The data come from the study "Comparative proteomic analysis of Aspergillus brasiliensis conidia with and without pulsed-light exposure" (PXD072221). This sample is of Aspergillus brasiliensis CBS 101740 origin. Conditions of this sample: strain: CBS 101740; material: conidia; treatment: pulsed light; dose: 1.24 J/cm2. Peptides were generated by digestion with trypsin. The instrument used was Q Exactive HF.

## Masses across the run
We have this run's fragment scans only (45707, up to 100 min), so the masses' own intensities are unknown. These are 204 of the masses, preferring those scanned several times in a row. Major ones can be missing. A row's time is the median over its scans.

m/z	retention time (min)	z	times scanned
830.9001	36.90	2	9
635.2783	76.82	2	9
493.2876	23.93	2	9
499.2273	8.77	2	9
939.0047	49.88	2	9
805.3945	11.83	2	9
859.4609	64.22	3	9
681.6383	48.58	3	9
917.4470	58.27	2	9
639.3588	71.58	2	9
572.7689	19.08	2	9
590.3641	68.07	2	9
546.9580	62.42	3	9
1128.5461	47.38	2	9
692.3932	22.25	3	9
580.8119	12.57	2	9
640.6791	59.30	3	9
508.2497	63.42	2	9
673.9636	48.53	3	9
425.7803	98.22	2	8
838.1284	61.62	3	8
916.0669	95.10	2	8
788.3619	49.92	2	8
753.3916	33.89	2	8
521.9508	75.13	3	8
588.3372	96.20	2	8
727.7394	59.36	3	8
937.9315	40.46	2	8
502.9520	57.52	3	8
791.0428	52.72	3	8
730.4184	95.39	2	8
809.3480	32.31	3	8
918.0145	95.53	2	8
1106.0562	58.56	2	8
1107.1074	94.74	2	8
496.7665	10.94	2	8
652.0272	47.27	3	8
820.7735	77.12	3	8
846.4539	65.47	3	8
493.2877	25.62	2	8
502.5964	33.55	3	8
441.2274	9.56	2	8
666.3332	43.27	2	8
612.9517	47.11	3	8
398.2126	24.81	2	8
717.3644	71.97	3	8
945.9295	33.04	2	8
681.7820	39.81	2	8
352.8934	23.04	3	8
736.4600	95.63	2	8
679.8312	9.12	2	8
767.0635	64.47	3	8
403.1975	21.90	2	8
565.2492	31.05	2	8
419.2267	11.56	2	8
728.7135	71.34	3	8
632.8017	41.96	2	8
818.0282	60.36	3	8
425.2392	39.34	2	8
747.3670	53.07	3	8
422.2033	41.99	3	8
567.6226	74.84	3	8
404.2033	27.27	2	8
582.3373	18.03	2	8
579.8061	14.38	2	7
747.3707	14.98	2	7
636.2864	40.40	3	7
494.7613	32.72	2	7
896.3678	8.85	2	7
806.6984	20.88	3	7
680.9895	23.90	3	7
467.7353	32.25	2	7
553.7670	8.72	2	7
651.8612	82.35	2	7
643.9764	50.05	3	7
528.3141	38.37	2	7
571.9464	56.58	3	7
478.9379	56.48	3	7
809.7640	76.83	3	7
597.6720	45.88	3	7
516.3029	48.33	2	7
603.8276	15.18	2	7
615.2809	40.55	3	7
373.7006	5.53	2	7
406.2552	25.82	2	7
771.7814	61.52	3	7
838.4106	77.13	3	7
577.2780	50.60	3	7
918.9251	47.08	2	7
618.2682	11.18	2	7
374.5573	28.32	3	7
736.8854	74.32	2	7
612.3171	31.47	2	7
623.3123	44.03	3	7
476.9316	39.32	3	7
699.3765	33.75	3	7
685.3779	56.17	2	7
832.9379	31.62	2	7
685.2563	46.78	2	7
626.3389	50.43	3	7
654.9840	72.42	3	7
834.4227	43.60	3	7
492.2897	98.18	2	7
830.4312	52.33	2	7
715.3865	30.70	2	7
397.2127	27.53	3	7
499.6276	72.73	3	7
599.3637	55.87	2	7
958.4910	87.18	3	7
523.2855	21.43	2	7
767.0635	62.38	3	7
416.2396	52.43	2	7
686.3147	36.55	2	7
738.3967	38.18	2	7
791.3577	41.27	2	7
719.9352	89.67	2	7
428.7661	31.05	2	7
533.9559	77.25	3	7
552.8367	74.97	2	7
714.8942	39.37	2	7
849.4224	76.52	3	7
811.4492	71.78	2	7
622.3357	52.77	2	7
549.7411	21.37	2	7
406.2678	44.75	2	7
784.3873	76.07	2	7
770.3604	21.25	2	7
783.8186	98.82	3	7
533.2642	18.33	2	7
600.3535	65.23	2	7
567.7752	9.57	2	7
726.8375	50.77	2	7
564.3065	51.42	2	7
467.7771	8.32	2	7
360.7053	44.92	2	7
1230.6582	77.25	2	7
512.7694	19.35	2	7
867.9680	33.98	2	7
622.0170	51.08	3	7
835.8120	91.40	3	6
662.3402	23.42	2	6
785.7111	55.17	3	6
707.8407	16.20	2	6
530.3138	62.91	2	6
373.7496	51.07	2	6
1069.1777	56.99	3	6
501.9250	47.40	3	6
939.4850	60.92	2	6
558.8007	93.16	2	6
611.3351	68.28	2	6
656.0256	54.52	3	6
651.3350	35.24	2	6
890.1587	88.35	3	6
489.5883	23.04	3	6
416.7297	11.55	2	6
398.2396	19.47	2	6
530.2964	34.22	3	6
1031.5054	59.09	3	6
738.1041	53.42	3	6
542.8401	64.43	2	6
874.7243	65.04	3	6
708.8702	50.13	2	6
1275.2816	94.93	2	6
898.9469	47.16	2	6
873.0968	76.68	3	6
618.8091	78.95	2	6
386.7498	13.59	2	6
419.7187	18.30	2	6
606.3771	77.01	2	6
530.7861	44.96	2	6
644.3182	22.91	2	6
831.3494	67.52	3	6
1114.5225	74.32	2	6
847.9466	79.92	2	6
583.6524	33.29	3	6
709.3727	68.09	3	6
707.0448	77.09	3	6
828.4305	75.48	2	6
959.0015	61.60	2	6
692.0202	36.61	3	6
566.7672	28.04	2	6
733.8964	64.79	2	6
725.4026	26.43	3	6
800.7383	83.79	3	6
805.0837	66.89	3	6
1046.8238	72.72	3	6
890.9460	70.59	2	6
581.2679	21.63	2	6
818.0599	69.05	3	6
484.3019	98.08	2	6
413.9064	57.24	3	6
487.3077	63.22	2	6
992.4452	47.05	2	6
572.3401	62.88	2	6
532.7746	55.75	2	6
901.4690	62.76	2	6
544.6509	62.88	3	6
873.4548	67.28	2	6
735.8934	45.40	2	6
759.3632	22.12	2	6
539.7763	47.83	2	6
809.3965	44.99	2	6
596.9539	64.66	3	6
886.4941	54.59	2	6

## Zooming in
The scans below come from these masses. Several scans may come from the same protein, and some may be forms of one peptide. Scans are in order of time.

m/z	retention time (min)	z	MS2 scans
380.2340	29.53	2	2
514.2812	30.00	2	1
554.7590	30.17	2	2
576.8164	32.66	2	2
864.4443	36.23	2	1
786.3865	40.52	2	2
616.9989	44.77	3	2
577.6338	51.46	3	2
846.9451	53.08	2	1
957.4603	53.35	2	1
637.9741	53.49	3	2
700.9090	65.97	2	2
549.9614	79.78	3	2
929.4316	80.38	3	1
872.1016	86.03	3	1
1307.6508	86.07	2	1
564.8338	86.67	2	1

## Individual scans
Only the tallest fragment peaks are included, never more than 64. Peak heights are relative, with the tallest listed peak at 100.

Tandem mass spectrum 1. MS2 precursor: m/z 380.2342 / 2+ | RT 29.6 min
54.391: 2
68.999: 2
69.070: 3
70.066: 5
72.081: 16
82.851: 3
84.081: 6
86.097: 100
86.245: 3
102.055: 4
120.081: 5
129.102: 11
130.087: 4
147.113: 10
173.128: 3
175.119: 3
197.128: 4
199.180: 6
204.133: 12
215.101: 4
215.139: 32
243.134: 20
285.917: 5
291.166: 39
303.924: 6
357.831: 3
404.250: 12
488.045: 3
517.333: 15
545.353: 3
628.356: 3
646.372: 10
Possible identities:
- IELISGK [0.99]
Source protein: UDP-glucose 4-epimerase (ASPBRDRAFT_190464, A0A1L9UZN8)
Peak identities: 84.081 Imm-K-NH3; 86.097 Imm-L/I; 102.055 Imm-E; 129.102 y1-H2O+; 130.087 y1-NH3+; 147.113 y1+; 204.133 y2+; 215.139 a2+; 243.134 b2+; 291.166 y3+; 404.250 y4+; 517.333 y5+; 646.372 y6+

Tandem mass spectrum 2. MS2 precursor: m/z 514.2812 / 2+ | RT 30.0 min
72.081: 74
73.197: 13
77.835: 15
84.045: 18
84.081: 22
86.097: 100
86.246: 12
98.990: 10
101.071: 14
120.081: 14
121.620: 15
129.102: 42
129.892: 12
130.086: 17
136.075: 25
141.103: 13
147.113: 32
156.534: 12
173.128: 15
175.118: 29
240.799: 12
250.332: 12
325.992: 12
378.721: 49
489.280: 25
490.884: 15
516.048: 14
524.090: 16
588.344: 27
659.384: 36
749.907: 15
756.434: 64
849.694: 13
Possible identities:
- GDVPAVNSIR [0.99]
Source protein: General stress protein FMN-binding split barrel domain-containing protein (ASPBRDRAFT_28729, A0A1L9UP40)
Peak identities: 72.081 Imm-V; 86.097 Imm-L/I; 175.118 y1+; 378.721 y7++; 489.280 y4+; 588.344 y5+; 659.384 y6+; 756.434 y7+

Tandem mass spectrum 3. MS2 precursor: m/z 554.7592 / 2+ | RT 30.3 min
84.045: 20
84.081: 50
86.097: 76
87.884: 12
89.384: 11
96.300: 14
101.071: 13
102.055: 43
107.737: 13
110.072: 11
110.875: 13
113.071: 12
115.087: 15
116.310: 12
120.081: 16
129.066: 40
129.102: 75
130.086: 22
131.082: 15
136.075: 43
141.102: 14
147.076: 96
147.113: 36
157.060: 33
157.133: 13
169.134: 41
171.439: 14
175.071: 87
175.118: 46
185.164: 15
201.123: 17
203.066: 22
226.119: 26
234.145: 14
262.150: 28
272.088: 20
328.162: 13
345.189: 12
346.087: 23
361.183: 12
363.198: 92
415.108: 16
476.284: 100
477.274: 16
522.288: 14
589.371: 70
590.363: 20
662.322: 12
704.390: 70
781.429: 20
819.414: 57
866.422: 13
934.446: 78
Possible identities:
- SSDDDLLTSR [0.99]
Source protein: General stress protein FMN-binding split barrel domain-containing protein (ASPBRDRAFT_28729, A0A1L9UP40)
Peak identities: 86.097 Imm-L/I; 147.076 a2+; 157.060 b2-H2O+; 175.071 b2+; 175.118 y1+; 203.066 SD internal; 262.150 y2+; 272.088 b3-H2O+; 345.189 y3-H2O+; 346.087 DDD internal; 363.198 y3+; 476.284 y4+; 589.371 y5+; 704.390 y6+; 819.414 y7+; 934.446 y8+

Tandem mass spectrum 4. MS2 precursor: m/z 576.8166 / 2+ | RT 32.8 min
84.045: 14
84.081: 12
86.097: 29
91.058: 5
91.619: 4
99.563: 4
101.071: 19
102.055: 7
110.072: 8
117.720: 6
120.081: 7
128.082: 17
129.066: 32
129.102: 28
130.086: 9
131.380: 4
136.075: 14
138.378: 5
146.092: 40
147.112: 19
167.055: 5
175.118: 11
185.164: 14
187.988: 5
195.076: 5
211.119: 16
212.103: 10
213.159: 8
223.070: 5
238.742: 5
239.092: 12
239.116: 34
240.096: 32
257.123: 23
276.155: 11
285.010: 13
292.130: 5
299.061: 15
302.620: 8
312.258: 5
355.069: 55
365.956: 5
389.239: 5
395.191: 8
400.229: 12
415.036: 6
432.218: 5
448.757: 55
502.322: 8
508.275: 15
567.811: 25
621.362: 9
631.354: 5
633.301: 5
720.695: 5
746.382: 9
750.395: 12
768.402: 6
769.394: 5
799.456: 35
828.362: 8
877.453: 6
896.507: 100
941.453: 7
Possible identities:
- QQPPAELLEK [0.99]
Source protein: UDP-glucose 4-epimerase (ASPBRDRAFT_190464, A0A1L9UZN8)
Peak identities: 84.045 Imm-E-H2O; 84.081 Imm-K-NH3; 86.097 Imm-L/I; 101.071 a1+; 102.055 Imm-E; 129.102 y1-H2O+; 130.086 y1-NH3+; 147.112 y1+; 239.116 b2-H2O+; 240.096 b2-NH3+; 257.123 b2+; 276.155 y2+; 389.239 y3+; 395.191 PPAE internal; 400.229 y7++; 448.757 y8++; 502.322 y4+; 508.275 PPAEL internal; 567.811 parent-H2O++; 621.362 PPAELL internal; 633.301 b6-H2O+; 746.382 b7-H2O+; 799.456 y7+; 896.507 y8+

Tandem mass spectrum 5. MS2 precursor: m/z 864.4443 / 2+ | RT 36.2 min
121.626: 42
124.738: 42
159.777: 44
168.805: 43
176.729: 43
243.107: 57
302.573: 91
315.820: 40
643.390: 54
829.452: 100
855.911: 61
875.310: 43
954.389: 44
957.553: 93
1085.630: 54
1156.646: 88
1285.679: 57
Possible identities:
- AGNEAEAQKWNGALLR [0.90]
Source protein: UDP-glucose 4-epimerase (ASPBRDRAFT_190464, A0A1L9UZN8)
Peak identities: 243.107 b3+; 643.390 y6+; 829.452 y7+; 855.911 parent-NH3++; 957.553 y8+; 1085.630 y9+; 1156.646 y10+; 1285.679 y11+

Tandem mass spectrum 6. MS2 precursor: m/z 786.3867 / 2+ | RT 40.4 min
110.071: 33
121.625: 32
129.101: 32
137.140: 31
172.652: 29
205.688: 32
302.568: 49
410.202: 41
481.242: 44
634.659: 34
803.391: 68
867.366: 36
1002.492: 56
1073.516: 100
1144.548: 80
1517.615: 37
Possible identities:
- EGLQAAQAAEEAAQGK [0.90]
Source protein: Eukaryotic translation initiation factor 3 subunit M (ASPBRDRAFT_48622, A0A1L9U4R6)
Peak identities: 129.101 y1-H2O+; 410.202 b4-H2O+; 481.242 b5-H2O+; 803.391 y8+; 1002.492 y10+; 1073.516 y11+; 1144.548 y12+

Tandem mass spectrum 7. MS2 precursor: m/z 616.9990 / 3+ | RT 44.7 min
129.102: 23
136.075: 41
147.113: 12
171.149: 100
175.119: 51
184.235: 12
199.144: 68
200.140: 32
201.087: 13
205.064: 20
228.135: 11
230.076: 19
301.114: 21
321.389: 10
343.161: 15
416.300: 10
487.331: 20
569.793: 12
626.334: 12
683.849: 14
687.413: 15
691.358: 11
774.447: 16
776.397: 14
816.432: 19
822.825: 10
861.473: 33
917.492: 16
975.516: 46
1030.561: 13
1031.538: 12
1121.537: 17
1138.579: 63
Possible identities:
- VVVADNLYNSSAEALKR [0.99]
Source protein: UDP-glucose 4-epimerase (ASPBRDRAFT_190464, A0A1L9UZN8)
Peak identities: 136.075 Imm-Y; 171.149 a2+; 175.119 y1+; 199.144 b2+; 200.140 y3-NH3++; 201.087 AE internal; 228.135 NL internal; 230.076 DN internal; 301.114 ADN internal; 343.161 DNL internal; 416.300 y3+; 487.331 y4+; 569.793 y10++; 626.334 y11++; 687.413 y6+; 774.447 y7+; 776.397 y14++; 861.473 y8+; 975.516 y9+; 1121.537 y10-NH3+; 1138.579 y10+

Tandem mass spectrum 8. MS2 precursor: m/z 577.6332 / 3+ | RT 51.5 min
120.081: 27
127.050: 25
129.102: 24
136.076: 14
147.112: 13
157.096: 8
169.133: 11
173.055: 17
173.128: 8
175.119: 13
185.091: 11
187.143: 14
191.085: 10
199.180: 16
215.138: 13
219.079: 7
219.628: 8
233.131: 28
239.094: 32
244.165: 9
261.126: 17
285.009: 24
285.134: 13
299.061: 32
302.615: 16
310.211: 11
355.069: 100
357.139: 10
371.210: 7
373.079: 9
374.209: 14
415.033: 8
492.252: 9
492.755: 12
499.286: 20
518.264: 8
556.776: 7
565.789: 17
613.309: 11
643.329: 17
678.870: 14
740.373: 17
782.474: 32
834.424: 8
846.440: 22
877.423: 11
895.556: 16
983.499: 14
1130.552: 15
Possible identities:
- GDTTLIFHTNLFSHK [0.99]
Source protein: General stress protein FMN-binding split barrel domain-containing protein (ASPBRDRAFT_28729, A0A1L9UP40)
Peak identities: 120.081 Imm-F; 129.102 y1-H2O+; 147.112 y1+; 173.055 b2+; 357.139 b4-H2O+; 492.252 y8++; 518.264 y4+; 556.776 y9-H2O++; 565.789 y9++; 678.870 y11++; 846.440 y7+; 983.499 y8+; 1130.552 y9+

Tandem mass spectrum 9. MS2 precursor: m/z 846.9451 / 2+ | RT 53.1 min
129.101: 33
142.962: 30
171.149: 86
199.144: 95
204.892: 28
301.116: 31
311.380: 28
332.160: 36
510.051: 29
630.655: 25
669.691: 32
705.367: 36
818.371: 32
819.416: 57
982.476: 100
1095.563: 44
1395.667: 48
Against scan 7, this peptide measures about 156.10 Da lighter. Recurring here: that scan's b2+. Moved by the same mass: that scan's y8+ to 705.367 (y7+ here), y9+ to 819.416 (y8+ here), y10+ to 982.476 (y9+ here).
Possible identities:
- VVVADNLYNSSAEALK [0.90]
Source protein: UDP-glucose 4-epimerase (ASPBRDRAFT_190464, A0A1L9UZN8)
Peak identities: 129.101 y1-H2O+; 171.149 a2+; 199.144 b2+; 705.367 y7+; 819.416 y8+; 982.476 y9+; 1095.563 y10+; 1395.667 y13+

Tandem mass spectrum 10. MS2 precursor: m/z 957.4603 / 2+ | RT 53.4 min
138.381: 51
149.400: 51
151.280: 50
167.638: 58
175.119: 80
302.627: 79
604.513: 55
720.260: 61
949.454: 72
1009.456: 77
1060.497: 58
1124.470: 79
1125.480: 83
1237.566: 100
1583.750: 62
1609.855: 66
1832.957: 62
Possible identities:
- KAEFAQLDVTDEAGFDR as its M+2 isotope [0.90]
Source protein: UDP-glucose 4-epimerase (ASPBRDRAFT_190464, A0A1L9UZN8)
Peak identities: 175.119 y1+; 1009.456 y9+; 1124.470 y10+; 1125.480 y10+ iso1; 1237.566 y11+; 1583.750 y14+

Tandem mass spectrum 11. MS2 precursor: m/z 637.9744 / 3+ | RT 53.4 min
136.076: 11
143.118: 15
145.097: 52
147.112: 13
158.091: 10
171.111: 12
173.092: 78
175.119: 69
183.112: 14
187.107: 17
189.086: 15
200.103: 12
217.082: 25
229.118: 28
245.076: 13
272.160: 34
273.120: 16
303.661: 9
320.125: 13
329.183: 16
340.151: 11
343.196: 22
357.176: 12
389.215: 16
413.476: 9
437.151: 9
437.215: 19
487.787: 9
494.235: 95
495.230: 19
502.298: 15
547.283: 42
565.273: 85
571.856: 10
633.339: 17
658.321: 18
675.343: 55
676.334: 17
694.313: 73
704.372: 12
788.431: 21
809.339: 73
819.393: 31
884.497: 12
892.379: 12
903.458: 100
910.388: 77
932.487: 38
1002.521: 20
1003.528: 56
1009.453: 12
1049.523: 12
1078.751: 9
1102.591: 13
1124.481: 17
Possible identities:
- KAEFAQLDVTDEAGFDR [0.99]
Source protein: UDP-glucose 4-epimerase (ASPBRDRAFT_190464, A0A1L9UZN8)
Peak identities: 158.091 y1-NH3+; 175.119 y1+; 183.112 b2-NH3+; 189.086 TD-CO internal; 200.103 AQ internal; 217.082 TD internal; 229.118 LD internal; 245.076 DE internal; 273.120 y2-NH3+; 320.125 GFD internal; 329.183 b3+; 357.176 QLD internal; 437.215 y3+; 494.235 y4+; 547.283 b5+; 565.273 y5+; 658.321 b6-NH3+; 675.343 b6+; 694.313 y6+; 788.431 b7+; 809.339 y7+; 892.379 y8-H2O+; 903.458 b8+; 910.388 y8+; 1002.521 b9+; 1009.453 y9+; 1124.481 y10+
Further peaks fit a co-eluting peptide: TAVALDAMLNQK (2+), giving 147.112 y1+; 173.092 b2+; 272.160 b3+; 343.196 b4+; 389.215 y3+; 502.298 y4+; 633.339 y5+; 704.372 y6+; 932.487 y8+; 1003.528 y9+; 1102.591 y10+

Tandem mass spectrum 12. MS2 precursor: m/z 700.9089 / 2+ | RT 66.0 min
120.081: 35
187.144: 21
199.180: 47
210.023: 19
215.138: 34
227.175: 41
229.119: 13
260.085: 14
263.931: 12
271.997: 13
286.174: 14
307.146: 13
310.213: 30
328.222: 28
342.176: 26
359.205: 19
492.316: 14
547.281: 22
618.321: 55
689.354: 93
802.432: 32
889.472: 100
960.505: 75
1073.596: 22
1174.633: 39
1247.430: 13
Possible identities:
- LLTLASLAASTPSR [0.99]
Source protein: Eukaryotic translation initiation factor 3 subunit M (ASPBRDRAFT_48622, A0A1L9U4R6)
Peak identities: 187.144 LT-CO internal; 199.180 a2+; 215.138 LT internal; 227.175 b2+; 286.174 TLA internal; 310.213 b3-H2O+; 328.222 b3+; 342.176 y3-NH3+; 359.205 y3+; 547.281 y5+; 618.321 y6+; 689.354 y7+; 802.432 y8+; 889.472 y9+; 960.505 y10+; 1073.596 y11+; 1174.633 y12+

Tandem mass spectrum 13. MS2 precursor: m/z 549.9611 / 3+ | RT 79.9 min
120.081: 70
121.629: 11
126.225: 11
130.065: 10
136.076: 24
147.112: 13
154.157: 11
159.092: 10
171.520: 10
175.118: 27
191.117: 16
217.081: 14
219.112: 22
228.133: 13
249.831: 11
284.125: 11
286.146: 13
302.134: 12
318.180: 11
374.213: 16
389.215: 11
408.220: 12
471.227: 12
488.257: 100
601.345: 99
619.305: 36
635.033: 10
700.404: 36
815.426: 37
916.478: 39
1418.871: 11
Possible identities:
- FAVETAITDVINAQR [0.99]
Source protein: UDP-glucose 4-epimerase (ASPBRDRAFT_190464, A0A1L9UZN8)
Peak identities: 120.081 Imm-F; 175.118 y1+; 191.117 a2+; 217.081 TD internal; 219.112 b2+; 228.133 IN internal; 284.125 ETA-H2O internal; 302.134 ETA internal; 318.180 b3+; 374.213 y3+; 408.220 y7++; 471.227 y4-NH3+; 488.257 y4+; 601.345 y5+; 619.305 b6+; 700.404 y6+; 815.426 y7+; 916.478 y8+

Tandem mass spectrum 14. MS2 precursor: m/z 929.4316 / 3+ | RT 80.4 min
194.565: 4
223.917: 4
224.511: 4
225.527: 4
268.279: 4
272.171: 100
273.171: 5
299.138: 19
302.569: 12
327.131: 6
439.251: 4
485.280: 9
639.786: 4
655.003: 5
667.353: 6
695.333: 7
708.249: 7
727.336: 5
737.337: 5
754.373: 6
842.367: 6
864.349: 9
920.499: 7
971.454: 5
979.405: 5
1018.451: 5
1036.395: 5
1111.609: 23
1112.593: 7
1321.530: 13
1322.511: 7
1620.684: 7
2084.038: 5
Possible identities:
- YYSPALQAWLGDLGDGVHDGGPEDPR as its M+1 isotope [0.55]
- other [0.45]
Source protein: General stress protein FMN-binding split barrel domain-containing protein (ASPBRDRAFT_28729, A0A1L9UP40), if the peptide is right
Peak identities: 272.171 y2+; 299.138 a2+; 327.131 b2+; 667.353 PALQAW internal; 695.333 b6+; 727.336 y7+; 842.367 y8+; 979.405 y9+

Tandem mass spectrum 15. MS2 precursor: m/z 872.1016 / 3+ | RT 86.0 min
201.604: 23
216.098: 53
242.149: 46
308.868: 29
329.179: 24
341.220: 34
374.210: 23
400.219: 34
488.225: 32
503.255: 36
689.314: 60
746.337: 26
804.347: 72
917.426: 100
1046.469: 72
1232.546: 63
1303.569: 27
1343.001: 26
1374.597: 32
Possible identities:
- SQLATQLPTWLAAWELDADEAQR as its M+1 isotope [0.95]
- SQLATQ[+0.9840]LPTWLAAWELDADEAQR [0.05]
Either deamidation, or the instrument picked a heavier isotope.
Source protein: Eukaryotic translation initiation factor 3 subunit M (ASPBRDRAFT_48622, A0A1L9U4R6)
Peak identities (top candidate): 216.098 b2+; 242.149 QL internal; 329.179 b3+; 374.210 y3+; 400.219 b4+; 503.255 y4+; 689.314 y6+; 804.347 y7+; 917.426 y8+; 1046.469 y9+; 1232.546 y10+; 1303.569 y11+; 1374.597 y12+

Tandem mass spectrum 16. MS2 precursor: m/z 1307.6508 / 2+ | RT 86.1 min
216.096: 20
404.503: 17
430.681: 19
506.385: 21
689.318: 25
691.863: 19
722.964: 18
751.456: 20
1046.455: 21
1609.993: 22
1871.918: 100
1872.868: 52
Possible identities:
- SQLATQLPTWLAAWELDADEAQR as its M+1 isotope [0.60]
- other [0.40]
Source protein: Eukaryotic translation initiation factor 3 subunit M (ASPBRDRAFT_48622, A0A1L9U4R6), if the peptide is right
Peak identities: 216.096 b2+; 689.318 y6+; 1046.455 y9+; 1871.918 y16+

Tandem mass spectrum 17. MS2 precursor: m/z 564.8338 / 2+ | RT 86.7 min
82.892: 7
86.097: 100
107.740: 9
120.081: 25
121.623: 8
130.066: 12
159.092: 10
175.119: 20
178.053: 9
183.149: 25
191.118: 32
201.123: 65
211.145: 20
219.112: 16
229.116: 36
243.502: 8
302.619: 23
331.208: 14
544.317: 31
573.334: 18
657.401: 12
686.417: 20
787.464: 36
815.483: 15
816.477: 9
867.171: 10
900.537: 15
Possible identities:
- DLLTLLEGVR [0.99]
Source protein: SWIRM domain-containing protein (ASPBRDRAFT_170031, A0A1L9UX26)
Peak identities: 86.097 Imm-L/I; 175.119 y1+; 201.123 a2+; 229.116 b2+; 331.208 y3+; 573.334 y5+; 686.417 y6+; 787.464 y7+; 900.537 y8+

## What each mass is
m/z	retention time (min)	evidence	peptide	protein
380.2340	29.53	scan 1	IELISGK	UDP-glucose 4-epimerase (A0A1L9UZN8)
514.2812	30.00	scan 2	GDVPAVNSIR	General stress protein FMN-binding split barrel domain-containing protein (A0A1L9UP40)
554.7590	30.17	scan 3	SSDDDLLTSR	General stress protein FMN-binding split barrel domain-containing protein (A0A1L9UP40)
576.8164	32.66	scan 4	QQPPAELLEK	UDP-glucose 4-epimerase (A0A1L9UZN8)
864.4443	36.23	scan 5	AGNEAEAQKWNGALLR	UDP-glucose 4-epimerase (A0A1L9UZN8)
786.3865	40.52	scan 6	EGLQAAQAAEEAAQGK	Eukaryotic translation initiation factor 3 subunit M (A0A1L9U4R6)
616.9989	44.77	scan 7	VVVADNLYNSSAEALKR	UDP-glucose 4-epimerase (A0A1L9UZN8)
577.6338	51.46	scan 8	GDTTLIFHTNLFSHK	General stress protein FMN-binding split barrel domain-containing protein (A0A1L9UP40)
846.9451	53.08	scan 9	VVVADNLYNSSAEALK	UDP-glucose 4-epimerase (A0A1L9UZN8)
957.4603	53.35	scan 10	KAEFAQLDVTDEAGFDR as its M+2 isotope	UDP-glucose 4-epimerase (A0A1L9UZN8)
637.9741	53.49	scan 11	KAEFAQLDVTDEAGFDR	UDP-glucose 4-epimerase (A0A1L9UZN8)
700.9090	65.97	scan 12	LLTLASLAASTPSR	Eukaryotic translation initiation factor 3 subunit M (A0A1L9U4R6)
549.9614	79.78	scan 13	FAVETAITDVINAQR	UDP-glucose 4-epimerase (A0A1L9UZN8)
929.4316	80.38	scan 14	YYSPALQAWLGDLGDGVHDGGPEDPR as its M+1 isotope (uncertain)	General stress protein FMN-binding split barrel domain-containing protein (A0A1L9UP40), if the peptide is right
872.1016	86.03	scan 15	SQLATQLPTWLAAWELDADEAQR as its M+1 isotope	Eukaryotic translation initiation factor 3 subunit M (A0A1L9U4R6)
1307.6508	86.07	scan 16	SQLATQLPTWLAAWELDADEAQR as its M+1 isotope (uncertain)	Eukaryotic translation initiation factor 3 subunit M (A0A1L9U4R6), if the peptide is right
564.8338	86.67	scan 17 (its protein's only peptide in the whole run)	DLLTLLEGVR	SWIRM domain-containing protein (A0A1L9UX26) (rests on one peptide)

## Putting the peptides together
- Scans 1, 4, 5, 7, 9, 10, 11 and 13: 7 peptides of UDP-glucose 4-epimerase (ASPBRDRAFT_190464, A0A1L9UZN8). These scans cover residues 30-70, 161-175, 181-196 and 359-368 of its 371 residues.
- Scans 2, 3 and 8: 3 peptides of General stress protein FMN-binding split barrel domain-containing protein (ASPBRDRAFT_28729, A0A1L9UP40). These scans cover residues 52-61, 71-85 and 186-195 of its 211 residues. Scan 14 may belong here too.
- Scans 6, 12 and 15: 3 peptides of Eukaryotic translation initiation factor 3 subunit M (ASPBRDRAFT_48622, A0A1L9U4R6). These scans cover residues 171-193, 316-329 and 417-432 of its 472 residues. Scan 16 may belong here too.